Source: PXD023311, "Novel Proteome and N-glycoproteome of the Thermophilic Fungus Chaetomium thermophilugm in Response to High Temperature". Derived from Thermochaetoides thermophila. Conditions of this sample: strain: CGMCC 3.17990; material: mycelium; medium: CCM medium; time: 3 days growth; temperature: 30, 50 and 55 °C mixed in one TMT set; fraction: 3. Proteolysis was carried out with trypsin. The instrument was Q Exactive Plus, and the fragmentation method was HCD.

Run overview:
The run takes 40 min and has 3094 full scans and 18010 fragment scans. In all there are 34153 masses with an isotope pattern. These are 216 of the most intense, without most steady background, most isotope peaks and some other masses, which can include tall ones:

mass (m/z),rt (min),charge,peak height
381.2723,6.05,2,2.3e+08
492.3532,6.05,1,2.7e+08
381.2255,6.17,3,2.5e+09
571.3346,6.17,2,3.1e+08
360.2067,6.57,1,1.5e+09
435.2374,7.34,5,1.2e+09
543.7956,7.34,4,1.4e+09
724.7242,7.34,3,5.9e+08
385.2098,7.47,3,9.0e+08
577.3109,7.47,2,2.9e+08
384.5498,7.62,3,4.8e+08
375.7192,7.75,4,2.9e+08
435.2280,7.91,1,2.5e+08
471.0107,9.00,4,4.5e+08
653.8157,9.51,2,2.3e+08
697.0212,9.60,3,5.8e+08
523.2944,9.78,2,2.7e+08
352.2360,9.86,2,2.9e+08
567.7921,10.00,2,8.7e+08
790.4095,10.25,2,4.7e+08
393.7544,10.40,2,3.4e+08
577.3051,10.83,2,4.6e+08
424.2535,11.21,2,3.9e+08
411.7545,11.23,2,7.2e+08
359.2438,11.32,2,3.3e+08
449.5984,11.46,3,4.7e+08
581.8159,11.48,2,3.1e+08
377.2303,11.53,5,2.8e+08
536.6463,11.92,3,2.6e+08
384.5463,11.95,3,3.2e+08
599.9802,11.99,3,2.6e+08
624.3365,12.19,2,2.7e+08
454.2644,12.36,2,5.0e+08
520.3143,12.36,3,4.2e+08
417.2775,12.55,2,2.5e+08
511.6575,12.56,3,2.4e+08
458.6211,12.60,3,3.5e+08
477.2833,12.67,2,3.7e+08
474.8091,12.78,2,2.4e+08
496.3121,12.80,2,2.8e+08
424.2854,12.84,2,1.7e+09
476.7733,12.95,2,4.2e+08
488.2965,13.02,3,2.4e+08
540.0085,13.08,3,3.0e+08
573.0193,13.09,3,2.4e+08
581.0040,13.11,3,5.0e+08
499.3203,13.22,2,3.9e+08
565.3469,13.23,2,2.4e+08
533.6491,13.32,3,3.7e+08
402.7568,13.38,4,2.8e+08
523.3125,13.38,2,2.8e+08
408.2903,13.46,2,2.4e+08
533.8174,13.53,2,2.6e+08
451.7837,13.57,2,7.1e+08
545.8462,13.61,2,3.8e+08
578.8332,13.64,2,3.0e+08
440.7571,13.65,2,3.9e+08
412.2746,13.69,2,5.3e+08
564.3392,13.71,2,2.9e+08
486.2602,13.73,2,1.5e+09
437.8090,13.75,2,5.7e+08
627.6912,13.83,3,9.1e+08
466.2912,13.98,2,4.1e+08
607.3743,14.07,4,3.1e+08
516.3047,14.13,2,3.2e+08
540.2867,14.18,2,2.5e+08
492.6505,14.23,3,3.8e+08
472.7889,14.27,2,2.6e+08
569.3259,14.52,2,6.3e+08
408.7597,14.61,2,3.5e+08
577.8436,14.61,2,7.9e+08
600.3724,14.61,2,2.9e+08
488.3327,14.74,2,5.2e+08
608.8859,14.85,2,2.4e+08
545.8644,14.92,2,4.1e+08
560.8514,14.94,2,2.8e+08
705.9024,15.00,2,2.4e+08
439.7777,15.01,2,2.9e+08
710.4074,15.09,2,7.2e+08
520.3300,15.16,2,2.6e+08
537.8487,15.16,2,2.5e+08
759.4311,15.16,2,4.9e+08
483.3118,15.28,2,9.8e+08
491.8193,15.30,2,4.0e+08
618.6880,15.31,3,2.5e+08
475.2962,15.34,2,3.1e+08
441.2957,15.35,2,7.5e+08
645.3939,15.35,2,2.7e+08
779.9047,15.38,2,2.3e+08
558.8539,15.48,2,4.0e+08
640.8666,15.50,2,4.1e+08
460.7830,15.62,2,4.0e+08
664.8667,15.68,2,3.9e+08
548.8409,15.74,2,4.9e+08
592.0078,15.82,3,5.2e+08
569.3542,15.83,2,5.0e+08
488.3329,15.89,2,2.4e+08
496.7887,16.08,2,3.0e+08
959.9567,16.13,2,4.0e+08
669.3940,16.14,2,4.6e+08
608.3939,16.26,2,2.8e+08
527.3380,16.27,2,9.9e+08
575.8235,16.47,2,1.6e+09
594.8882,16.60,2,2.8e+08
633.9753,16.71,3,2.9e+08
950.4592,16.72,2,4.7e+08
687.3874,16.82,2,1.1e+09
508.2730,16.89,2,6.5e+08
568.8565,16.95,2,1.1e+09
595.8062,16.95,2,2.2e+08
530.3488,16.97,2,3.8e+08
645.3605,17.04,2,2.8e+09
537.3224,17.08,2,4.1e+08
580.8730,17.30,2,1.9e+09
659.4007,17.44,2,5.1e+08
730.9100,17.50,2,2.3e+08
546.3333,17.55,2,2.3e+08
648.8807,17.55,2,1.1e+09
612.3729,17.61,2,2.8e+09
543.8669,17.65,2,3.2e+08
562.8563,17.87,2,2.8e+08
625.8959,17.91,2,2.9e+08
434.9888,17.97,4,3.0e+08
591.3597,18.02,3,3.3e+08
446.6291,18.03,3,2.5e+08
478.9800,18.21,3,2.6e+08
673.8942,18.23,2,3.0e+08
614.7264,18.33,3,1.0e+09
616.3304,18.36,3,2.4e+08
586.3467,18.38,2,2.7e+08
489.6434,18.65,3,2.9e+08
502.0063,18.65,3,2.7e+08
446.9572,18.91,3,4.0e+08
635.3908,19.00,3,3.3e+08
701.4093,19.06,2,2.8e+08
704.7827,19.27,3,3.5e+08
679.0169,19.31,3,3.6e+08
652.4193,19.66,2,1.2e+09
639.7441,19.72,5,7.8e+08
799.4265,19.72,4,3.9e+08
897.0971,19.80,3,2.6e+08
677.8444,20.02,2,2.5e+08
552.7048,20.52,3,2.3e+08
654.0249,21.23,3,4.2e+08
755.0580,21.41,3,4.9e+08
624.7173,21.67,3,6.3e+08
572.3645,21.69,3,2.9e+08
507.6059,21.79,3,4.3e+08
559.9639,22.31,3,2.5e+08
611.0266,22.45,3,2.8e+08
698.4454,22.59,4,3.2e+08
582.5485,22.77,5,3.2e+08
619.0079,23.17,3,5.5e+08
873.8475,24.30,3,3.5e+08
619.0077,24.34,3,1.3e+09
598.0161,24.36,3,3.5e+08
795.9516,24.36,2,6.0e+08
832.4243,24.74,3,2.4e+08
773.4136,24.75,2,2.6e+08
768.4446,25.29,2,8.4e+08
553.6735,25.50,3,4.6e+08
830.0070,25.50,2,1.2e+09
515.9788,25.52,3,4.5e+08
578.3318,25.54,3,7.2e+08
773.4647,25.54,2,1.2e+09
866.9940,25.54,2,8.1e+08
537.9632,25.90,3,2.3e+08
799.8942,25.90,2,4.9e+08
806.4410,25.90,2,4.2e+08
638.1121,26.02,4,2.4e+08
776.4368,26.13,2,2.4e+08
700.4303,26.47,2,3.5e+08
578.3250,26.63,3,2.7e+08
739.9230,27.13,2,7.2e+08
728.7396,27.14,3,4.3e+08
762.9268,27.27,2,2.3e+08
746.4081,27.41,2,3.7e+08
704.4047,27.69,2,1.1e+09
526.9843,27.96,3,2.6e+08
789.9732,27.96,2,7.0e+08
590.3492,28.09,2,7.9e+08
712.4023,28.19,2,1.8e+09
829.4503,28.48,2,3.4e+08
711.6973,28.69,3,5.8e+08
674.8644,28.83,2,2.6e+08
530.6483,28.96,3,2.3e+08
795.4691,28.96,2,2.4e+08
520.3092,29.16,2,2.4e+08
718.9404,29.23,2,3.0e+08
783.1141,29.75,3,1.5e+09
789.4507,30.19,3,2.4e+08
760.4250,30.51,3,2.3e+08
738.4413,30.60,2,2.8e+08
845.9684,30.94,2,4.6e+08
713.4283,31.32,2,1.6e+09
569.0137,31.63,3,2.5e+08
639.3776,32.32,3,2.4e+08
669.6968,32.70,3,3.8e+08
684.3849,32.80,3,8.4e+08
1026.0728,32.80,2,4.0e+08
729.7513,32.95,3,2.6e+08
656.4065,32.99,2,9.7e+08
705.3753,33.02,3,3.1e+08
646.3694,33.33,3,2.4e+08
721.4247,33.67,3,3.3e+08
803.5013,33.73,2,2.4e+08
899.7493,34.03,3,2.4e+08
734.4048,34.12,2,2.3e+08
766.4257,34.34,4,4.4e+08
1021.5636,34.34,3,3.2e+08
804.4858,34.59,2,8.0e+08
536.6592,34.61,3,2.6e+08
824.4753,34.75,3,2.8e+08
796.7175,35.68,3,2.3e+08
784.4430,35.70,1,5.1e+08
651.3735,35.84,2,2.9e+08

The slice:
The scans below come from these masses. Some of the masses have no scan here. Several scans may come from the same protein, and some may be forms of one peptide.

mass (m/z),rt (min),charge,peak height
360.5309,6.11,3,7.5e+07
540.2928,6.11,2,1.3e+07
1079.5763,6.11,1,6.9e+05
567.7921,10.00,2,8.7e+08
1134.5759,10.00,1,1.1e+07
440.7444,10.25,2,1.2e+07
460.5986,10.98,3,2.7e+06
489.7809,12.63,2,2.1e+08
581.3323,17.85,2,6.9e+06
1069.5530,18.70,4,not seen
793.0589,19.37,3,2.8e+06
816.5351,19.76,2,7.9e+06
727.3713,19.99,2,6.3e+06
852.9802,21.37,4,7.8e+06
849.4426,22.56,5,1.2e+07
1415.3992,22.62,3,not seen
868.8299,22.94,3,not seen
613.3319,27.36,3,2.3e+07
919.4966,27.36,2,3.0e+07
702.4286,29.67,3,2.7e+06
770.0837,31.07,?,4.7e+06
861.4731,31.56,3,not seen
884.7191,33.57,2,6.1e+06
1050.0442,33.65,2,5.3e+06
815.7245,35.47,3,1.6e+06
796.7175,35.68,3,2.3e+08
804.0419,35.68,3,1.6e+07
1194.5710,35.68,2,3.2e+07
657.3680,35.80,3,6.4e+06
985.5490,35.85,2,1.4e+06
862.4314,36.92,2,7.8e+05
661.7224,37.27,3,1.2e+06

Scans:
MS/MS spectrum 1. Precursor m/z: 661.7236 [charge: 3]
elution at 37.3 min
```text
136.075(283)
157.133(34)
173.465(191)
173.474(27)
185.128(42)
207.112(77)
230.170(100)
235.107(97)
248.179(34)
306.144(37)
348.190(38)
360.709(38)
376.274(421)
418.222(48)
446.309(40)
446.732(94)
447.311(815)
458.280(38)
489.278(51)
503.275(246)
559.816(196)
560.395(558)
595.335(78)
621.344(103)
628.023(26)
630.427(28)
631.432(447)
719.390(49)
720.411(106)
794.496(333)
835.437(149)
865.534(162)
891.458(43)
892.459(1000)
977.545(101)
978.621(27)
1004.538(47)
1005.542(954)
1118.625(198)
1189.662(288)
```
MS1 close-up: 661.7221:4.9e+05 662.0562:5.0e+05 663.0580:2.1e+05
What each peak is:
136.075 Y immonium
157.133 int. LA-CO
185.128 int. LA
207.112 int. AY-CO
230.170 tag ion
235.107 int. AY
306.144 int. AYA
348.190 int. LAY
376.274 y1
447.311 y2
458.280 b2
560.395 y3
621.344 b3
631.432 y4
720.411 b4
794.496 y5
835.437 b5
865.534 y6
892.459 b6
977.545 a7
978.621 y7
1005.542 b7
1118.625 b8
1189.662 b9
Leading candidate: [+229.1629]-LDYVDGILAYALAK[+229.1629] (confident, 99%)

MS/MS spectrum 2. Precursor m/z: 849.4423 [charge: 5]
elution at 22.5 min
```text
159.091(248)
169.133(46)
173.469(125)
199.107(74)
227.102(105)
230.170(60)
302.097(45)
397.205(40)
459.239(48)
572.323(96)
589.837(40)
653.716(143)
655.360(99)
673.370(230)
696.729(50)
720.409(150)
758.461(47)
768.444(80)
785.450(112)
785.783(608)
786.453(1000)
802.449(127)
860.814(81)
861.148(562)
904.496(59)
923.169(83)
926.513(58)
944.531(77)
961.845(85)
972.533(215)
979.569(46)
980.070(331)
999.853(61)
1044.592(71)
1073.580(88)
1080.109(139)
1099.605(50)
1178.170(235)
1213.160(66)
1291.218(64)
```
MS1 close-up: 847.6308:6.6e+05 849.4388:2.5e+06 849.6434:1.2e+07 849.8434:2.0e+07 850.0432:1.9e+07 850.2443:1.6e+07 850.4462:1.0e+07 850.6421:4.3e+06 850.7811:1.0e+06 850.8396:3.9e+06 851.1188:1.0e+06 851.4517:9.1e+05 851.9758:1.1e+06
What each peak is:
159.091 W immonium
199.107 int. EP-CO
227.102 int. EP
230.170 tag ion
397.205 int. EPVA
459.239 b2
572.323 b3
653.716 y11^3
655.360 b4-H2O
673.370 b4
696.729 y12^3
720.409 y13^3
758.461 a5
768.444 b5-H2O
785.783 y15^3
786.453 b5
802.449 y5
861.148 y17^3
923.169 y19^3
972.533 b6
980.070 y11^2
1044.592 y12^2
1073.580 b7
1080.109 y13^2
1178.170 y15^2
1291.218 y17^2
Leading candidate: [+229.1629]-DNLTLWTSSDNGEPEPVAEPSK[+229.1629]EEK[+229.1629]PAEEK[+229.1629] (fairly confident, 90%)

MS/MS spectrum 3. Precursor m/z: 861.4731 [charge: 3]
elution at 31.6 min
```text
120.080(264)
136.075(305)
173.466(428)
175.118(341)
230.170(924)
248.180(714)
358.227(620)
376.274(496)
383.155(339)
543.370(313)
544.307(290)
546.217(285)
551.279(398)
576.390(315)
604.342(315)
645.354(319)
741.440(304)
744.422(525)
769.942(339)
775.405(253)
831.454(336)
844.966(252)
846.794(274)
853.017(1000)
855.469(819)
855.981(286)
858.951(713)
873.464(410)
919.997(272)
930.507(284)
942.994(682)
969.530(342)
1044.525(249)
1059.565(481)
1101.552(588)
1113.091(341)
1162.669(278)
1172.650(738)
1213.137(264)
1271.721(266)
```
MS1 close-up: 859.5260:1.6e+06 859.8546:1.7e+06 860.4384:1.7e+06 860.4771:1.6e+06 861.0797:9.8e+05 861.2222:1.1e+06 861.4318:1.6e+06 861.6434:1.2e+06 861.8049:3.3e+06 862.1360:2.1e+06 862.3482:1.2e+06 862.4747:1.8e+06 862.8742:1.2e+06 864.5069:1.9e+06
What each peak is:
120.080 F immonium
230.170 tag ion
358.227 b1
376.274 y1
544.307 b2
645.354 a3
855.469 y10^2
858.951 b10-H2O^2
873.464 b5
1101.552 b7
1113.091 y14^2
Leading candidate: [+229.1629]-QWESLNNEFK[+229.1629]ETIQ[+0.9840]K[+229.1629] (tentative, 50%)

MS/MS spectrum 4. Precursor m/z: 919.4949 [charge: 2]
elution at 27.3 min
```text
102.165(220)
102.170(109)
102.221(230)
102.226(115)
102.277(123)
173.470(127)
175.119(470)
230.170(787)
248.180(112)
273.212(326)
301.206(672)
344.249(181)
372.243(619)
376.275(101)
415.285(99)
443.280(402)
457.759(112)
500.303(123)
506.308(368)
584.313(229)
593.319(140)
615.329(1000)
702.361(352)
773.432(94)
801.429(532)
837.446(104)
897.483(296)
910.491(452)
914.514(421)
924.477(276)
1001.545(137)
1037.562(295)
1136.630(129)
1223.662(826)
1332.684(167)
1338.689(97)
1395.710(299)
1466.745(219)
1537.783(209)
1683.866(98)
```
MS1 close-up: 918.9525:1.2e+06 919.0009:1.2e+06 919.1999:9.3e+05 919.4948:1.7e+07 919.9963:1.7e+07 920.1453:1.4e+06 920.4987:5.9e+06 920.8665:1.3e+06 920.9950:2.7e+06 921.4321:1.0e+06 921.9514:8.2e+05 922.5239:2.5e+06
What each peak is:
175.119 y1
230.170 tag ion
273.212 a1
301.206 b1
344.249 a2
372.243 b2
415.285 a3
443.280 b3
500.303 b4
506.308 y4
615.329 b5
702.361 b6
773.432 a7
801.429 b7
837.446 y7
910.491 precursor-H2O^2
914.514 b8
924.477 y8
1001.545 b9
1037.562 y9
1136.630 y10
1223.662 y11
1332.684 b12
1338.689 y12
1395.710 y13
1466.745 y14
1537.783 y15
Leading candidate: [+229.1629]-AAAGDSVLSTTEFLAR (confident, 99%)

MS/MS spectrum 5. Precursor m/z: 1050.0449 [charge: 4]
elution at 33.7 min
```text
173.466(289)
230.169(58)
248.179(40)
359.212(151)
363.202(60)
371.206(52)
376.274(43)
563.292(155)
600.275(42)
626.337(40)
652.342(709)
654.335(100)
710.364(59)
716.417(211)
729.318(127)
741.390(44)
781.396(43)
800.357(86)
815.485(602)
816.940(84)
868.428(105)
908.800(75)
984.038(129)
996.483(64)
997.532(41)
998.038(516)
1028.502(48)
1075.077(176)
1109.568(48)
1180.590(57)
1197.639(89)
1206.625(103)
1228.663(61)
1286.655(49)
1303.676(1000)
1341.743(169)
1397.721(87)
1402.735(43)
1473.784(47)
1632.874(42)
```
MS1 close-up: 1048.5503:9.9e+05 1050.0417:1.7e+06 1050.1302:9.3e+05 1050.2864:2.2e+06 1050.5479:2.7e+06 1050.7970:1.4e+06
What each peak is:
230.169 tag ion
359.212 b1
363.202 int. PPPA
563.292 y5
600.275 int. PGPFSN
652.342 y12^2
710.364 y6
716.417 b4
781.396 y7
815.485 b5
816.940 b13^2
868.428 y8
996.483 y9
998.038 b17^2
1075.077 b19^2
1109.568 y10
1206.625 y11
1228.663 b9
1286.655 y12-NH3
1303.676 y12
1341.743 b10
1397.721 b25^2
1402.735 y13
1473.784 y14
1632.874 b13
Leading candidate: [+229.1629]-EPFLVPQMGIPHGPPPAPGPFSNEAVPPLQSAFPSFGR at M+1 (fairly confident, 85%)

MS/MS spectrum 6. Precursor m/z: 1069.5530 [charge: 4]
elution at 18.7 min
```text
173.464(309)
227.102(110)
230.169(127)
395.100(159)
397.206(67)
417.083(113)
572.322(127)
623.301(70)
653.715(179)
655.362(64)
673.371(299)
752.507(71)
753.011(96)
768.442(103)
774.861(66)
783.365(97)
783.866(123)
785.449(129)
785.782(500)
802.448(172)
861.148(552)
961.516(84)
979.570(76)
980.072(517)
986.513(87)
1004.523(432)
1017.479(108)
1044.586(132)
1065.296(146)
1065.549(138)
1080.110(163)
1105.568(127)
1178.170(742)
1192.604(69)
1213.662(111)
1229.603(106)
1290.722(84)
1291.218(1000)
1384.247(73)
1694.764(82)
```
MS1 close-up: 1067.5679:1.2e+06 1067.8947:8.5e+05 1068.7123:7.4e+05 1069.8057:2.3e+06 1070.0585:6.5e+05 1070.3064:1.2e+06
What each peak is:
227.102 int. EP
230.169 tag ion
397.206 int. EPVA
572.322 b3
623.301 int. PEPVAE
653.715 y11^3
655.362 b4-H2O
673.371 b4
768.442 b5-H2O
785.782 y15^3
802.448 y5
861.148 y17^3
980.072 y11^2
986.513 b6-H2O
1004.523 b6
1044.586 y12^2
1065.296 precursor-NH3^4
1065.549 precursor-NH3^4+i
1080.110 y13^2
1105.568 b7
1178.170 y15^2
1192.604 b8
1291.218 y17^2
1384.247 y19^2
1694.764 b13
Leading candidate: [+229.1629]-DNLTLW[+31.9898]TSSDNGEPEPVAEPSK[+229.1629]EEK[+229.1629]PAEEK[+229.1629] (tentative, 40%)

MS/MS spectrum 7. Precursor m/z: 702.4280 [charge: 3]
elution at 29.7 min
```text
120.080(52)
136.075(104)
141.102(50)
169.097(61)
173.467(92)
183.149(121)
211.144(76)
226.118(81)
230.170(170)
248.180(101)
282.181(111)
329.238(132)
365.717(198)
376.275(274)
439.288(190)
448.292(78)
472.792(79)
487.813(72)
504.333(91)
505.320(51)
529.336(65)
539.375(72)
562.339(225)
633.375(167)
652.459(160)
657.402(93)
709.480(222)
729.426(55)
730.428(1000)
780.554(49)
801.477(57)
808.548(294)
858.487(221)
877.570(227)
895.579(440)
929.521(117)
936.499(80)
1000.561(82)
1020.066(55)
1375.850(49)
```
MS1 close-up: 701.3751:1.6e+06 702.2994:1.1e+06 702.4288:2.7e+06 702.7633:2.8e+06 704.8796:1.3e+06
What each peak is:
141.102 int. AP-CO
169.097 int. AP
183.149 int. PL-CO
211.144 int. PL
226.118 int. GAP
230.170 tag ion
282.181 int. PIA
329.238 b1
365.717 y5^2
376.275 y1
505.320 y2
539.375 b3
562.339 y3
633.375 y4
652.459 b4
709.480 b5
730.428 y5
780.554 a6
808.548 b6
858.487 y7
877.570 b7-H2O
895.579 b7
929.521 y8
1000.561 y9
1375.850 b13
Leading candidate: [+229.1629]-VPLLGVSPIAAGAPAGEK[+229.1629] (confident, 99%)

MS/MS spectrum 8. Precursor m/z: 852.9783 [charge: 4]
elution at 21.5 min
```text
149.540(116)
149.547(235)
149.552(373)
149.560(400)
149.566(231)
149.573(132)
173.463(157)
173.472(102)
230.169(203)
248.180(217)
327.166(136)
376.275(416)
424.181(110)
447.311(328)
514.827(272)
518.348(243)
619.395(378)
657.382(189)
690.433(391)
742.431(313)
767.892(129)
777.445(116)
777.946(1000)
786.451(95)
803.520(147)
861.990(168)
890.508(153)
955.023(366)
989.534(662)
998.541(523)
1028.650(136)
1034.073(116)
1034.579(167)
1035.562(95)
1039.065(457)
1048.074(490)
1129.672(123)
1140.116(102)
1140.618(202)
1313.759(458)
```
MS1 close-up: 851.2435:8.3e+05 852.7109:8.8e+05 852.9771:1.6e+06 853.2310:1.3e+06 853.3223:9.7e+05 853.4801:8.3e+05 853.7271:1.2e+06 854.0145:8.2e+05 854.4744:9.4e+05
What each peak is:
230.169 tag ion
327.166 int. PTQ
376.275 y1
447.311 y2
514.827 b6^2
518.348 y3
619.395 y4
657.382 y11^2
690.433 y5
742.431 b11^2
777.946 b12^2
803.520 y6
861.990 b14^2
890.508 b15^2
955.023 b16^2
989.534 b17-H2O^2
998.541 b17^2
1028.650 b6
1039.065 b18-H2O^2
1048.074 b18^2
1129.672 y9
1140.116 b20^2
1140.618 b20^2+i
1313.759 y11
Leading candidate: [+229.1629]-AVEAAK[+229.1629]PAASEAPAGESVPSPTQLATAAK[+229.1629] at M+1 (confident, 99%)

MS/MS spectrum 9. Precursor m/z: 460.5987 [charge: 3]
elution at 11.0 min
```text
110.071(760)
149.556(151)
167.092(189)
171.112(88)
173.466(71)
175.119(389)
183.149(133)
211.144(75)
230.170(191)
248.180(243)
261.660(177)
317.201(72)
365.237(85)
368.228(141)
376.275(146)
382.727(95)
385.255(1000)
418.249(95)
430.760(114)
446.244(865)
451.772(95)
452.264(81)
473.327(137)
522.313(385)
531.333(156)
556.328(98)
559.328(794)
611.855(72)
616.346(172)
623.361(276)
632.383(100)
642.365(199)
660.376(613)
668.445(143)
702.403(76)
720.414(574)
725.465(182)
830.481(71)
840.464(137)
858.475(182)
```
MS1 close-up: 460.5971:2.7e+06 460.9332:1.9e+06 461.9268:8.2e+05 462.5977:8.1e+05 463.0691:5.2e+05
What each peak is:
110.071 H immonium
175.119 y1
183.149 int. PI-CO
211.144 int. PI
230.170 tag ion
261.660 y4^2
317.201 b1
368.228 y3-NH3
385.255 y3
418.249 a2
446.244 b2
522.313 y4
531.333 a3
559.328 b3
623.361 y5
632.383 a4
642.365 b4-H2O
660.376 b4
702.403 y6-H2O
720.414 y6
830.481 a6
840.464 b6-H2O
858.475 b6
Leading candidate: [+229.1629]-SELTPTHPIR (confident, 99%)

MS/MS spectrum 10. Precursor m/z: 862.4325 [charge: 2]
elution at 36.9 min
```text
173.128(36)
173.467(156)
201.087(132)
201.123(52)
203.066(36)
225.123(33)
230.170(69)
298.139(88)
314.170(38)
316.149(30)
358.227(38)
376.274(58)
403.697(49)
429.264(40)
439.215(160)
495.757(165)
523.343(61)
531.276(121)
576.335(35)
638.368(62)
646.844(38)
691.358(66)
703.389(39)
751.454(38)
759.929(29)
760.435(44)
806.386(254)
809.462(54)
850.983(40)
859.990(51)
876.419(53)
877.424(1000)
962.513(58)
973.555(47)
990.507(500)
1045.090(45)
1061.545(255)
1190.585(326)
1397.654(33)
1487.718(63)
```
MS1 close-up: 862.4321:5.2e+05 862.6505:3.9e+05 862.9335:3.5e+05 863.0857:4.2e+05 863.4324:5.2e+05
What each peak is:
201.087 int. AE
201.123 y2-H2O
203.066 int. DS
230.170 tag ion
298.139 int. LDS-H2O
314.170 int. IAE
316.149 int. LDS
358.227 b1
429.264 b2
576.335 b3
691.358 b4
806.386 b5
877.424 b6
962.513 a7
990.507 b7
1061.545 b8
1190.585 b9
1487.718 b12-H2O
Leading candidate: [+229.1629]-QAFDDAIAELDSLS (confident, 99%)

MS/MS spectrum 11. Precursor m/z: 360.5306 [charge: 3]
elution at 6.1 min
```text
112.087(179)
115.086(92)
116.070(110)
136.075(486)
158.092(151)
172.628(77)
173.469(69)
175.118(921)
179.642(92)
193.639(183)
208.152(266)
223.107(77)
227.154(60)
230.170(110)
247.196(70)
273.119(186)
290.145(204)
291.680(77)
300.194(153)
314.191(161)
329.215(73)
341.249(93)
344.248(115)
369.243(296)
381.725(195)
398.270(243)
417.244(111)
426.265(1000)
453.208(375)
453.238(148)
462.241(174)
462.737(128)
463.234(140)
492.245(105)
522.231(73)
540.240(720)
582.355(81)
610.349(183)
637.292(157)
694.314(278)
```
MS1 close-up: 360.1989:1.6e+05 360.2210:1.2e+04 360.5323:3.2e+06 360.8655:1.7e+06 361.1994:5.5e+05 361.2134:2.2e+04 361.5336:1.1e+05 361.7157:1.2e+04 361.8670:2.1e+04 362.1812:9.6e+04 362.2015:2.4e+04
What each peak is:
112.087 R-NH3 immonium
136.075 Y immonium
158.092 y1-NH3
175.118 y1
193.639 b1^2
230.170 tag ion
273.119 y2-NH3
290.145 y2
314.191 b4^2
426.265 b2-NH3
453.208 y3
453.238 b6^2
522.231 y4-H2O
540.240 y4
610.349 b4-NH3
637.292 y5
694.314 y6
Leading candidate: [+229.1629]-RGPSYDR (confident, 99%)

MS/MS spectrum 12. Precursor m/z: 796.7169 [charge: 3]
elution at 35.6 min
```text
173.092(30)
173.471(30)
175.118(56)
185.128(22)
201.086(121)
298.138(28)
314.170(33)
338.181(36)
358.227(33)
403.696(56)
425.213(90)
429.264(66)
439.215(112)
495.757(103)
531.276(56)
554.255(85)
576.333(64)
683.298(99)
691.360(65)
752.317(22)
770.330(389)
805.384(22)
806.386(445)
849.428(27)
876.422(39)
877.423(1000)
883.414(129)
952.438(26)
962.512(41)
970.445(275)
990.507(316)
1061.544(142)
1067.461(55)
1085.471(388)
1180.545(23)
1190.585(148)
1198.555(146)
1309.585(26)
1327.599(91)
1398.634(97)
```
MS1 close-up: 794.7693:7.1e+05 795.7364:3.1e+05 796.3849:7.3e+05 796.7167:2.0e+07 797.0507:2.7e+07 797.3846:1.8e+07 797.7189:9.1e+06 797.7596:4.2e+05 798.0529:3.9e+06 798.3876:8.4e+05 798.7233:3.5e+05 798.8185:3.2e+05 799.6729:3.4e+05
Relative to scan 10, the neutral mass is about 664.28 Da heavier. Shared peaks include that scan's b2, b3, b4, b5, b6, b7, b8 and b9.
What each peak is:
173.092 int. AE-CO
175.118 y1
185.128 int. AI
201.086 int. AE
314.170 int. IAE
338.181 y2
358.227 b1
425.213 y3
429.264 b2
554.255 y4
576.333 b3
683.298 y5
691.360 b4
752.317 y6-H2O
770.330 y6
806.386 b5
849.428 a6
877.423 b6
883.414 y7
952.438 y8-H2O
962.512 a7
970.445 y8
990.507 b7
1061.544 b8
1067.461 y9-H2O
1085.471 y9
1180.545 y10-H2O
1190.585 b9
1198.555 y10
1309.585 y11-H2O
1327.599 y11
1398.634 y12
Leading candidate: [+229.1629]-QAFDDAIAELDSLSEESYR (confident, 99%)

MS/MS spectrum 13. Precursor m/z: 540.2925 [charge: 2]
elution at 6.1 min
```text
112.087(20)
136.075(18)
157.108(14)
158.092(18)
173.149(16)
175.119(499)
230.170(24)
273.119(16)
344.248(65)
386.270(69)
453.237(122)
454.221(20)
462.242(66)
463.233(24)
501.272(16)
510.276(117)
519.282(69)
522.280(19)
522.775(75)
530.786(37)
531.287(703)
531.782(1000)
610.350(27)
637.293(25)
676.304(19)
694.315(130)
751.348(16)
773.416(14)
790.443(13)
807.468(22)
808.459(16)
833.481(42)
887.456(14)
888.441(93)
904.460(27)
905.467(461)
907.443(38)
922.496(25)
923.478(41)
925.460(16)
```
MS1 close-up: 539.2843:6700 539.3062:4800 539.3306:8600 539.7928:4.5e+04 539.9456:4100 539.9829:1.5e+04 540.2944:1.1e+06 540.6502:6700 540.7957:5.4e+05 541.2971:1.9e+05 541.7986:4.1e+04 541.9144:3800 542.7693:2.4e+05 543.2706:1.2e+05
Same neutral mass as scan 11, at another charge and at about the same time. The peaks in common include that scan's b6^2, y1, y5 and y6.
What each peak is:
112.087 R-NH3 immonium
136.075 Y immonium
157.108 y1-H2O
158.092 y1-NH3
175.119 y1
230.170 tag ion
273.119 y2-NH3
386.270 b1
453.237 b6^2
531.287 precursor-H2O^2
531.782 precursor-NH3^2
610.350 b4-NH3
637.293 y5
676.304 y6-H2O
694.315 y6
773.416 b5-NH3
790.443 b5
887.456 b6-H2O
888.441 b6-NH3
905.467 b6
Leading candidate: [+229.1629]-RGPSYDR (fairly confident, 95%)

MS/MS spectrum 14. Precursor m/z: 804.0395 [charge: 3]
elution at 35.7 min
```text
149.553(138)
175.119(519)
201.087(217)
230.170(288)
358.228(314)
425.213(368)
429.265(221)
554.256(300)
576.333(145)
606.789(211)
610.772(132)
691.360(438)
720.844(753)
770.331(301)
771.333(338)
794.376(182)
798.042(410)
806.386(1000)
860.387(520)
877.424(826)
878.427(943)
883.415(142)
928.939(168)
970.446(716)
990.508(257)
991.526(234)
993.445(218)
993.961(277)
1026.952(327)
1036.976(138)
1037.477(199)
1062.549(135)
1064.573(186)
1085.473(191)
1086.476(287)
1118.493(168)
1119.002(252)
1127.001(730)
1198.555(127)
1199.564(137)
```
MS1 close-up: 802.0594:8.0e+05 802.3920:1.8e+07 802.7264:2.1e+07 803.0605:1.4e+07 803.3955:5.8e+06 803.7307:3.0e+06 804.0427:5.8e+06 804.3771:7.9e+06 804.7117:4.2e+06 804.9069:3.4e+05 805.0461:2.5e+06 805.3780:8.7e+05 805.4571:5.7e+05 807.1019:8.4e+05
Against scan 12, the neutral mass is about 21.97 Da heavier. Recurring here: scan 12's y1, y3, y4, y6, y7, y8, y9 and y10.
What each peak is:
175.119 y1
230.170 tag ion
358.228 b1
425.213 y3
429.265 b2
554.256 y4
576.333 b3
691.360 b4
770.331 y6
798.042 precursor-H2O^3
806.386 b5
860.387 y15^2
877.424 b6
883.415 y7
970.446 y8
990.508 b7
1026.952 y18^2
1085.473 y9
1198.555 y10
1199.564 y10+i
Leading candidate: [+229.1629]-QAFDDAIAELDSLSEESYR plus a sodium ion in place of a proton (+21.982 Da), site not determined (fairly confident, 90%)

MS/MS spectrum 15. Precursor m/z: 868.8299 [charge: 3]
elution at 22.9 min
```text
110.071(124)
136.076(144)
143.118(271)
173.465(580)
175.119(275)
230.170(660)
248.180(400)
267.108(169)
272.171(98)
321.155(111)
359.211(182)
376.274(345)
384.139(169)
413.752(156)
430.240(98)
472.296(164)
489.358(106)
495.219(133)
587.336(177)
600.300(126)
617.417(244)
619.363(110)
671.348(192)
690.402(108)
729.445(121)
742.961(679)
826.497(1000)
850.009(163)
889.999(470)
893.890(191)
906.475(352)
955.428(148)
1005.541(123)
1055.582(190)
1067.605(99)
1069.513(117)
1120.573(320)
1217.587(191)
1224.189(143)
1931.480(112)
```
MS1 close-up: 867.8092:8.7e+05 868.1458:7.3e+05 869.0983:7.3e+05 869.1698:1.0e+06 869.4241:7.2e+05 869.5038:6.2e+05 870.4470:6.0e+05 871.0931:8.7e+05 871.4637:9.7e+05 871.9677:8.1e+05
What each peak is:
230.170 tag ion
359.211 b1
376.274 y1
413.752 y5^2
472.296 b2
619.363 b3
690.402 b4
729.445 y4
742.961 y9^2
826.497 y5
850.009 y11^2
889.999 b12^2
906.475 b6
1005.541 b7
1120.573 b8
Leading candidate: [+229.1629]-EIFATDVN[+0.9840]STLK[+229.1629]PPQQK[+229.1629] (confident, 99%)

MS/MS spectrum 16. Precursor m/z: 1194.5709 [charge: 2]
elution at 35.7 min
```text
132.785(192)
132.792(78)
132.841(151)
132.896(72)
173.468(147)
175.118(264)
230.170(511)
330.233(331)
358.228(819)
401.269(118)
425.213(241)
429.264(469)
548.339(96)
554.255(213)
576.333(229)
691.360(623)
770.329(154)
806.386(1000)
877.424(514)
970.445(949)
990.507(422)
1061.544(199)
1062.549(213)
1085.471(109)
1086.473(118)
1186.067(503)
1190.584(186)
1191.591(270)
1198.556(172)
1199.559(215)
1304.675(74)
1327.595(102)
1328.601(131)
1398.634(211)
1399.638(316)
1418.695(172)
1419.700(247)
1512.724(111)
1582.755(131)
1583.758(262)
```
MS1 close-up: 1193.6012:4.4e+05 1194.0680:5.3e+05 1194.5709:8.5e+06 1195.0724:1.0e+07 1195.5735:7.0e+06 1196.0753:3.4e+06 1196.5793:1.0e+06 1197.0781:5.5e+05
Same neutral mass as scan 12, in a different charge state and at about the same time. Shared peaks include scan 12's y3, y4, y6, y8, y9, y10, y11 and y12.
What each peak is:
175.118 y1
230.170 tag ion
330.233 a1
358.228 b1
401.269 a2
425.213 y3
429.264 b2
548.339 a3
554.255 y4
576.333 b3
691.360 b4
770.329 y6
806.386 b5
877.424 b6
970.445 y8
990.507 b7
1061.544 b8
1062.549 b8+i
1085.471 y9
1086.473 y9+i
1186.067 precursor-NH3^2
1190.584 b9
1191.591 b9+i
1198.556 y10
1199.559 y10+i
1327.595 y11
1328.601 y11+i
1398.634 y12
1399.638 y12+i
1418.695 b11
1419.700 b11+i
1582.755 y14
Leading candidate: [+229.1629]-QAFDDAIAELDSLSEESYR (confident, 99%)

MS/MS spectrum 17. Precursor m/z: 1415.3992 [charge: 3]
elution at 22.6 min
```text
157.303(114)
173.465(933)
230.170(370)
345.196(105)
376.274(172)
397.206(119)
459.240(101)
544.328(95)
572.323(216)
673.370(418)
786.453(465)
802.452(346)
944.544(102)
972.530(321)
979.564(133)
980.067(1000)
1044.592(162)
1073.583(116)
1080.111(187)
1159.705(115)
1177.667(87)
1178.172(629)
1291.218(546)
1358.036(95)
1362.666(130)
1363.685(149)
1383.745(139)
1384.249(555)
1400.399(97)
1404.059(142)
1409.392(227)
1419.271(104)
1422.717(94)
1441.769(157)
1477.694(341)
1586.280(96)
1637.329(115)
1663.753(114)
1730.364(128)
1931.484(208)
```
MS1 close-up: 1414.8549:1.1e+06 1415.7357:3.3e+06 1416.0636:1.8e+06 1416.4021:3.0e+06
Compared with scan 2, this peptide measures about 1.00 Da heavier. The peaks in common include that scan's b6, b7, y5, y11^2, y12^2, y13^2, y15^2 and y17^2.
What each peak is:
230.170 tag ion
345.196 b1
376.274 y1
397.206 int. EPVA
459.240 b2
544.328 a3
572.323 b3
673.370 b4
786.453 b5
802.452 y5
944.544 a6
972.530 b6
980.067 y11^2
1044.592 y12^2
1073.583 b7
1080.111 y13^2
1159.705 y6
1178.172 y15^2
1291.218 y17^2
1362.666 b10
1384.249 y19^2
1409.392 precursor-H2O^3
1441.769 y20^2
1477.694 b11
1663.753 b13
Leading candidate: [+229.1629]-DNLTLWTSSDN[+0.9840]GEPEPVAEPSK[+229.1629]EEK[+229.1629]PAEEK[+229.1629] (confident, 99%)

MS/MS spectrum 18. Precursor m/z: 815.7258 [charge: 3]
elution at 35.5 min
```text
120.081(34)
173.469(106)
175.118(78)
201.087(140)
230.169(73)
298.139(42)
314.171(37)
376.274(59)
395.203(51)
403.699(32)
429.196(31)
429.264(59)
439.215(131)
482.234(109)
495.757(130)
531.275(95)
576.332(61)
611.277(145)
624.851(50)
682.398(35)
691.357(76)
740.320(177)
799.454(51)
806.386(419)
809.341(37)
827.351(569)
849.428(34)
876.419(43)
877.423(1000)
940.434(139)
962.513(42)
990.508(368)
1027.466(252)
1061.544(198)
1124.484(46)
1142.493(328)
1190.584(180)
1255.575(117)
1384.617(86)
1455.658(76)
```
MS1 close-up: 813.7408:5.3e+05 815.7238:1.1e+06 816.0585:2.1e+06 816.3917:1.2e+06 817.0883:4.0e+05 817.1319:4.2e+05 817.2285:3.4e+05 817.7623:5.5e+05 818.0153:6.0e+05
What each peak is: nothing assigned
Leading candidate: none found

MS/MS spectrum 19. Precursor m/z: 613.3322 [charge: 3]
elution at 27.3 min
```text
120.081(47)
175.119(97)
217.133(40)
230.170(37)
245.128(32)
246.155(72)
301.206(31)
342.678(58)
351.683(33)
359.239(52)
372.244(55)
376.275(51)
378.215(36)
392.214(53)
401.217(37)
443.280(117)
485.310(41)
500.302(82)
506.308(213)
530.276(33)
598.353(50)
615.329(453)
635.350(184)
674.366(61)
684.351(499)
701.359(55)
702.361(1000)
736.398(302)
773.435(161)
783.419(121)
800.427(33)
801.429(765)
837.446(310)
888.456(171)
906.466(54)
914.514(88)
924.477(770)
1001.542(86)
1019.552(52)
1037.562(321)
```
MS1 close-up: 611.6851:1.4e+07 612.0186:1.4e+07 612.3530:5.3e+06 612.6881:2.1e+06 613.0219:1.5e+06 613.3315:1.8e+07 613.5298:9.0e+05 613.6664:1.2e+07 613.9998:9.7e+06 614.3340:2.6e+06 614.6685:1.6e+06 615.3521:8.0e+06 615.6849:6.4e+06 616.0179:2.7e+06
Same neutral mass as scan 4, at another charge and at about the same time. Shared peaks include scan 4's b7, b8, b9, y1, y4, y7, y8 and y9.
What each peak is:
120.081 F immonium
175.119 y1
230.170 tag ion
246.155 y2
301.206 b1
359.239 y3
372.244 b2
443.280 b3
500.302 b4
506.308 y4
615.329 b5
635.350 y5
674.366 a6
684.351 b6-H2O
702.361 b6
736.398 y6
773.435 a7
783.419 b7-H2O
801.429 b7
837.446 y7
906.466 y8-H2O
914.514 b8
924.477 y8
1001.542 b9
1019.552 y9-H2O
1037.562 y9
Leading candidate: [+229.1629]-AAAGDSVLSTTEFLAR (confident, 99%)

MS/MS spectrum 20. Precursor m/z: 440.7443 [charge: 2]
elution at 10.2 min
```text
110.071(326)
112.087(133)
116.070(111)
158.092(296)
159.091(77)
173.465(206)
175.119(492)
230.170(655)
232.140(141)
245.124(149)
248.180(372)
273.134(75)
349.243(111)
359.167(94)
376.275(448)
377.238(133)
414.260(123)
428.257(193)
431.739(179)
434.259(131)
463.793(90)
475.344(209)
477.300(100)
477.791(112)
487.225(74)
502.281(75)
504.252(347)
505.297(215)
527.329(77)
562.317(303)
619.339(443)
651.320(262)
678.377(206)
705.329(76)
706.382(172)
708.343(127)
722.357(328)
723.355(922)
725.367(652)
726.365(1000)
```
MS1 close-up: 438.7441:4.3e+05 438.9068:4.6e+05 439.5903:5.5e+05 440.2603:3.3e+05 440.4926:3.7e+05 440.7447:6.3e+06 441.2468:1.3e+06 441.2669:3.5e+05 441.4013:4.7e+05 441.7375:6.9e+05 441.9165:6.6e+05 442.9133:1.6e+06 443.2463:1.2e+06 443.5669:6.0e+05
What each peak is:
112.087 R-NH3 immonium
158.092 y1-NH3
175.119 y1
230.170 tag ion
245.124 y2-NH3
349.243 a1
359.167 y4-NH3
377.238 b1
431.739 precursor-H2O^2
434.259 b2
477.300 a3
487.225 y6-NH3
504.252 y6
505.297 b3
562.317 b4
619.339 b5
Leading candidate: [+229.1629]-FGAGGSR (confident, 99%)

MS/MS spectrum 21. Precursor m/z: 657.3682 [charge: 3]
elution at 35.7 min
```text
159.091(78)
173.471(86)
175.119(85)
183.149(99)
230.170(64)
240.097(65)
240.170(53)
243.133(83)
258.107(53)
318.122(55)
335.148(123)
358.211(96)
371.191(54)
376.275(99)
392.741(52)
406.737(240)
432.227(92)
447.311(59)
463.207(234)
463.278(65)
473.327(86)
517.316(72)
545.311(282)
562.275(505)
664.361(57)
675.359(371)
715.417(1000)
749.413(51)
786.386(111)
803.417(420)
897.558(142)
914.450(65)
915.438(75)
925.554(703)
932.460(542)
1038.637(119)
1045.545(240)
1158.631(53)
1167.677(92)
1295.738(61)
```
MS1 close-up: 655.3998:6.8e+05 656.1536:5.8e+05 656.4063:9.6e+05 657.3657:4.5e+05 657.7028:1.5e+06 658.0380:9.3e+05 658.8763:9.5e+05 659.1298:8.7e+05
What each peak is:
175.119 y1
230.170 tag ion
240.097 int. EQ-H2O
243.133 int. LE
258.107 int. EQ
318.122 y2-NH3
335.148 y2
371.191 int. LEQ
432.227 b2
463.207 y3
517.316 a3
545.311 b3
562.275 y4
675.359 y5
715.417 b5
786.386 y6-NH3
803.417 y6
897.558 a7
914.450 y7-H2O
915.438 y7-NH3
925.554 b7
932.460 y7
1038.637 b8
1045.545 y8
1158.631 y9
1167.677 b9
1295.738 b10
Leading candidate: [+229.1629]-DSILGPLLEQIVQC[+57.0215]R (confident, 99%)

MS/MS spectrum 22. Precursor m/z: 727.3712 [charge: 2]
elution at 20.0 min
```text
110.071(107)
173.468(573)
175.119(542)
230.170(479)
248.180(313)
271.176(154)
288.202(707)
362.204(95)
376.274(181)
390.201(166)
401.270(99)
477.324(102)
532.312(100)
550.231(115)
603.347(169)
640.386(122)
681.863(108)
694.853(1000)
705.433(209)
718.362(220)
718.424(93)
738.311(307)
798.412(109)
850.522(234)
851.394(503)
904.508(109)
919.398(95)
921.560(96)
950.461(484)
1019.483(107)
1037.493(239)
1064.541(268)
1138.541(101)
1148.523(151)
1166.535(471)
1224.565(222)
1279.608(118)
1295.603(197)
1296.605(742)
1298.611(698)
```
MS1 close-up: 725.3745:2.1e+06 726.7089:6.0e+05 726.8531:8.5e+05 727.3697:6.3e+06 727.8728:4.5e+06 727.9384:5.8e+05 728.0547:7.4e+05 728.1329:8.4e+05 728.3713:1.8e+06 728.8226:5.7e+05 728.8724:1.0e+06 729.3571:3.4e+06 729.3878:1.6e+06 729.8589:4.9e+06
What each peak is:
175.119 y1
230.170 tag ion
271.176 y2-NH3
288.202 y2
362.204 a1
390.201 b1
550.231 b2
603.347 y5
718.362 precursor-H2O^2
738.311 b4
851.394 b5
904.508 y8
950.461 b6
1019.483 b7-H2O
1037.493 b7
1064.541 y9
1138.541 a8
1148.523 b8-H2O
1166.535 b8
Leading candidate: [+229.1629]-C[+57.0215]C[+57.0215]STLVSELR (confident, 99%)

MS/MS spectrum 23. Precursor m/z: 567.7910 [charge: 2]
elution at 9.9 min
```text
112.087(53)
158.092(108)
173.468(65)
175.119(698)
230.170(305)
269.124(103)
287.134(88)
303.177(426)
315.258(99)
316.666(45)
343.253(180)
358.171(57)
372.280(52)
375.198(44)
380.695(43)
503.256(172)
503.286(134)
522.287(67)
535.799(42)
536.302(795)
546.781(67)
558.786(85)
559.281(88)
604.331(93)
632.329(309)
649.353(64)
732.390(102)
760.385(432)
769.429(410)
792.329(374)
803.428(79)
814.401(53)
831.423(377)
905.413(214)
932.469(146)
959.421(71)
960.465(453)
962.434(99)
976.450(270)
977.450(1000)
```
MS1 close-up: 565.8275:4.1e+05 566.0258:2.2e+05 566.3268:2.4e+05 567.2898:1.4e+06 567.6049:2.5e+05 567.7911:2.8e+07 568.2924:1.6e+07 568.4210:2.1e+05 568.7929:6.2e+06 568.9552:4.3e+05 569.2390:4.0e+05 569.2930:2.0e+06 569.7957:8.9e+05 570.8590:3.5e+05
What each peak is:
112.087 R-NH3 immonium
158.092 y1-NH3
175.119 y1
230.170 tag ion
287.134 y2-NH3
315.258 a1
343.253 b1
358.171 y3-NH3
375.198 y3
503.256 y4
503.286 b2
558.786 precursor-H2O^2
559.281 precursor-NH3^2
604.331 a3
632.329 b3
732.390 a4
760.385 b4
792.329 y6
803.428 a5
814.401 b5-NH3
831.423 b5
932.469 a6
960.465 b6
Leading candidate: [+229.1629]-LC[+57.0215]EQAER (confident, 99%)

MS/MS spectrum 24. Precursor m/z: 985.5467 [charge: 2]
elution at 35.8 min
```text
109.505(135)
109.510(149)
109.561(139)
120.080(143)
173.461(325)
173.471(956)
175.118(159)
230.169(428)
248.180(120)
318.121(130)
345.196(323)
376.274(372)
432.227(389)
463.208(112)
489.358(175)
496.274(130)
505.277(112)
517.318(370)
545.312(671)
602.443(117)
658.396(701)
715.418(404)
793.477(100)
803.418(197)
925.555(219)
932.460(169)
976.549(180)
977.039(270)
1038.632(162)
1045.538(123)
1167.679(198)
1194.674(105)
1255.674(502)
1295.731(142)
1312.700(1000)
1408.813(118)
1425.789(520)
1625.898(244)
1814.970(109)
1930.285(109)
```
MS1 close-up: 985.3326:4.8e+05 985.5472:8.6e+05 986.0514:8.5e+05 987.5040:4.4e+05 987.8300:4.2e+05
The same neutral mass as scan 21, at another charge and at about the same time. Shared peaks include scan 21's b8, b9, b10, y1, y3, y6, y7 and y8.
What each peak is:
175.118 y1
230.169 tag ion
318.121 y2-NH3
345.196 b1
432.227 b2
463.208 y3
517.318 a3
545.312 b3
658.396 b4
715.418 b5
803.418 y6
925.555 b7
932.460 y7
976.549 precursor-H2O^2
977.039 precursor-NH3^2
1038.632 b8
1045.538 y8
1167.679 b9
1255.674 y10
1295.731 b10
1312.700 y11
1408.813 b11
1425.789 y12
1625.898 y14
Leading candidate: [+229.1629]-DSILGPLLEQIVQC[+57.0215]R (confident, 99%)

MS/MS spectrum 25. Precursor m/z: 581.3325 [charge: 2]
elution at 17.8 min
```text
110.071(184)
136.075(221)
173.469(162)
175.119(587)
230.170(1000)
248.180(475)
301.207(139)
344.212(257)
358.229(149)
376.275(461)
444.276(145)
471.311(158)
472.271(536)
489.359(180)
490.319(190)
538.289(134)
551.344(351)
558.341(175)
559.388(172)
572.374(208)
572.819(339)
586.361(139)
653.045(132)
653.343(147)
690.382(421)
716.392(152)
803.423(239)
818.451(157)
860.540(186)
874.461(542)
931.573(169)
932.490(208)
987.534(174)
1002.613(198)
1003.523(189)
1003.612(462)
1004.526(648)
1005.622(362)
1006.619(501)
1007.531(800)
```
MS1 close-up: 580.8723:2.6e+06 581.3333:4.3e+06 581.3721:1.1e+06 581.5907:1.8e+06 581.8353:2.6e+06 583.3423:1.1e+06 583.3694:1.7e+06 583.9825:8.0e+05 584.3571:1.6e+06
What each peak is:
175.119 y1
230.170 tag ion
344.212 b1
444.276 a2
472.271 b2
572.819 precursor-NH3^2
716.392 b4
803.423 b5
818.451 y7
874.461 b6
Leading candidate: [+229.1629]-NQPFSALR (confident, 99%)

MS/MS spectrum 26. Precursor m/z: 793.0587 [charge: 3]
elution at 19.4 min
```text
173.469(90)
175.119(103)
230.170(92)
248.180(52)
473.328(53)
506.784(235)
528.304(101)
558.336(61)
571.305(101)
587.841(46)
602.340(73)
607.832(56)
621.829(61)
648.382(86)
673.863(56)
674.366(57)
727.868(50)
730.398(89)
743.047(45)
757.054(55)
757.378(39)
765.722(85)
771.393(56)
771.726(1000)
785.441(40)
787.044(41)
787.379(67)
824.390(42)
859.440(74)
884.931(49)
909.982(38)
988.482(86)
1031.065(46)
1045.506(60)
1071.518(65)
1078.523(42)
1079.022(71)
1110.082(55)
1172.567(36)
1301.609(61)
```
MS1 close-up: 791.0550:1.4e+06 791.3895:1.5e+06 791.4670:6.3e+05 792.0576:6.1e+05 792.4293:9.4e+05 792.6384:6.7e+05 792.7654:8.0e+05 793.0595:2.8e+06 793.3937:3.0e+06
What each peak is:
175.119 y1
230.170 tag ion
506.784 b7^2
571.305 b8^2
602.340 y5
621.829 b9^2
730.398 y6
771.726 precursor-CH4SO^3
787.379 precursor-NH3^3
824.390 b12^2
859.440 y7
988.482 y8
1071.518 y9-CH4SO
1172.567 y10-CH4SO
1301.609 y11-CH4SO
Leading candidate: [+229.1629]-ARPLETDETM[+15.9949]EEQGWLAR (fairly confident, 90%)

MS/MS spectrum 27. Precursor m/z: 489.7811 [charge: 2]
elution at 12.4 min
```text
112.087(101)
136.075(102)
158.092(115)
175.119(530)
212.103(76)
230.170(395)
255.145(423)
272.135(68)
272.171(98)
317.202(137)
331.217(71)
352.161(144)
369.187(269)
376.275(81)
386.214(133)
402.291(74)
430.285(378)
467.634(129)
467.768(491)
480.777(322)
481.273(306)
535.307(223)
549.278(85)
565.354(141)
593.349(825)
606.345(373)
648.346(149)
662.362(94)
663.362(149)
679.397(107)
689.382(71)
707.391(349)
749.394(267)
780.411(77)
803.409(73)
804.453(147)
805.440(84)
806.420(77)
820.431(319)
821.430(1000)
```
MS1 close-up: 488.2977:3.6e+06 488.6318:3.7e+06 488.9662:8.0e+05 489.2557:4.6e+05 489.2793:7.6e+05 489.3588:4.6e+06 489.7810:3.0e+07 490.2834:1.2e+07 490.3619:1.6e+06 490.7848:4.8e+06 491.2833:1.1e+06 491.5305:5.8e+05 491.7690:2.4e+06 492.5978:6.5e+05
What each peak is:
112.087 R-NH3 immonium
158.092 y1-NH3
175.119 y1
230.170 tag ion
255.145 y2-NH3
272.171 y2
331.217 b1
480.777 precursor-H2O^2
481.273 precursor-NH3^2
535.307 b3
606.345 b4
648.346 y6
679.397 a5
689.382 b5-H2O
707.391 b5
Leading candidate: [+229.1629]-TGFATPR (confident, 99%)

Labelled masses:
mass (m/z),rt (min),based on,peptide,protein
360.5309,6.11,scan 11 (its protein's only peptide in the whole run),[+229.1629]-RGPSYDR,RRM domain-containing protein (G0SE27) (rests on one peptide)
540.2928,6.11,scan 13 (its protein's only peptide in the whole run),[+229.1629]-RGPSYDR,RRM domain-containing protein (G0SE27) (rests on one peptide)
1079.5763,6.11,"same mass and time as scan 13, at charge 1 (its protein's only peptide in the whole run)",[+229.1629]-RGPSYDR,RRM domain-containing protein (G0SE27) (rests on one peptide)
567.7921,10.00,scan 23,[+229.1629]-LC[+57.0215]EQAER,14-3-3 domain-containing protein (G0SBN0)
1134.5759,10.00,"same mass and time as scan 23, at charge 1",[+229.1629]-LC[+57.0215]EQAER,14-3-3 domain-containing protein (G0SBN0)
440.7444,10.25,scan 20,[+229.1629]-FGAGGSR,GYF domain-containing protein (G0SG34)
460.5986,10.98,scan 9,[+229.1629]-SELTPTHPIR,14-3-3 domain-containing protein (G0SBN0)
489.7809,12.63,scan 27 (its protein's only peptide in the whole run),[+229.1629]-TGFATPR,Letm1 RBD domain-containing protein (G0SHU7) (rests on one peptide)
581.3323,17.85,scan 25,[+229.1629]-NQPFSALR,GYF domain-containing protein (G0SG34)
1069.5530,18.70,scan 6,[+229.1629]-DNLTLW[+31.9898]TSSDNGEPEPVAEPSK[+229.1629]EEK[+229.1629]PAEEK[+229.1629] (only a guess),"14-3-3 domain-containing protein (G0SBN0), if the peptide is right"
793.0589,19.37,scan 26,[+229.1629]-ARPLETDETM[+15.9949]EEQGWLAR,Vacuolar protein sorting-associated protein 35 (G0S709)
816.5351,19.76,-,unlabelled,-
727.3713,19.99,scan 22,[+229.1629]-C[+57.0215]C[+57.0215]STLVSELR,Vacuolar protein sorting-associated protein 35 (G0S709)
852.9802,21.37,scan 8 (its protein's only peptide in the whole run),[+229.1629]-AVEAAK[+229.1629]PAASEAPAGESVPSPTQLATAAK[+229.1629] at M+1,Letm1 RBD domain-containing protein (G0SHU7) (rests on one peptide)
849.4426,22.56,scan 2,[+229.1629]-DNLTLWTSSDNGEPEPVAEPSK[+229.1629]EEK[+229.1629]PAEEK[+229.1629],14-3-3 domain-containing protein (G0SBN0)
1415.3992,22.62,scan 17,[+229.1629]-DNLTLWTSSDN[+0.9840]GEPEPVAEPSK[+229.1629]EEK[+229.1629]PAEEK[+229.1629],14-3-3 domain-containing protein (G0SBN0)
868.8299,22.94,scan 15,[+229.1629]-EIFATDVN[+0.9840]STLK[+229.1629]PPQQK[+229.1629],GYF domain-containing protein (G0SG34)
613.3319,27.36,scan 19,[+229.1629]-AAAGDSVLSTTEFLAR,t-SNARE coiled-coil homology domain-containing protein (G0SE89)
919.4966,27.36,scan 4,[+229.1629]-AAAGDSVLSTTEFLAR,t-SNARE coiled-coil homology domain-containing protein (G0SE89)
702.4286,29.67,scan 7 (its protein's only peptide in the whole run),[+229.1629]-VPLLGVSPIAAGAPAGEK[+229.1629],Malate/L-lactate dehydrogenase (G0S9Q5) (rests on one peptide)
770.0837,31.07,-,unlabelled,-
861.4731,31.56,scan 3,[+229.1629]-QWESLNNEFK[+229.1629]ETIQ[+0.9840]K[+229.1629] (only a guess),"t-SNARE coiled-coil homology domain-containing protein (G0SE89), if the peptide is right"
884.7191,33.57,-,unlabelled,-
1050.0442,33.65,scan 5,[+229.1629]-EPFLVPQMGIPHGPPPAPGPFSNEAVPPLQSAFPSFGR at M+1,GYF domain-containing protein (G0SG34)
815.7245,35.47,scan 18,unlabelled,-
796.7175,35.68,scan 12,[+229.1629]-QAFDDAIAELDSLSEESYR,14-3-3 domain-containing protein (G0SBN0)
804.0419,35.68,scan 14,[+229.1629]-QAFDDAIAELDSLSEESYR with a sodium ion in place of a proton (+21.982 Da) (unlocalised),14-3-3 domain-containing protein (G0SBN0)
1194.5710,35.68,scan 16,[+229.1629]-QAFDDAIAELDSLSEESYR,14-3-3 domain-containing protein (G0SBN0)
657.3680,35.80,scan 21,[+229.1629]-DSILGPLLEQIVQC[+57.0215]R,Vacuolar protein sorting-associated protein 35 (G0S709)
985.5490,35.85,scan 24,[+229.1629]-DSILGPLLEQIVQC[+57.0215]R,Vacuolar protein sorting-associated protein 35 (G0S709)
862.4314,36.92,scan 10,[+229.1629]-QAFDDAIAELDSLS,14-3-3 domain-containing protein (G0SBN0)
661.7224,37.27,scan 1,[+229.1629]-LDYVDGILAYALAK[+229.1629],Vacuolar protein sorting-associated protein 35 (G0S709)

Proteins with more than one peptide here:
- Scans 1, 21, 22, 24 and 26: 4 peptides of Vacuolar protein sorting-associated protein 35 (CTHT_0035730, G0S709, Chaetomium thermophilum). These scans cover residues 44-53, 233-247, 430-443 and 550-567 of its 869 residues.
- Scans 2, 9, 10, 12, 14, 16, 17 and 23: 5 peptides of 14-3-3 domain-containing protein (CTHT_0054160, G0SBN0, Chaetomium thermophilum). These scans cover residues 14-20, 162-171, 198-216 and 227-256 of its 269 residues. Scan 6 may belong here too.
- Scans 5, 15, 20 and 25: 4 peptides of GYF domain-containing protein (CTHT_0064880, G0SG34, Chaetomium thermophilum). These scans cover residues 193-209, 307-314, 353-359 and 770-807 of its 1505 residues.
- Scans 8 and 27: 2 peptides of Letm1 RBD domain-containing protein (CTHT_0073430, G0SHU7, Chaetomium thermophilum). These scans cover residues 114-142 and 506-512 of its 572 residues.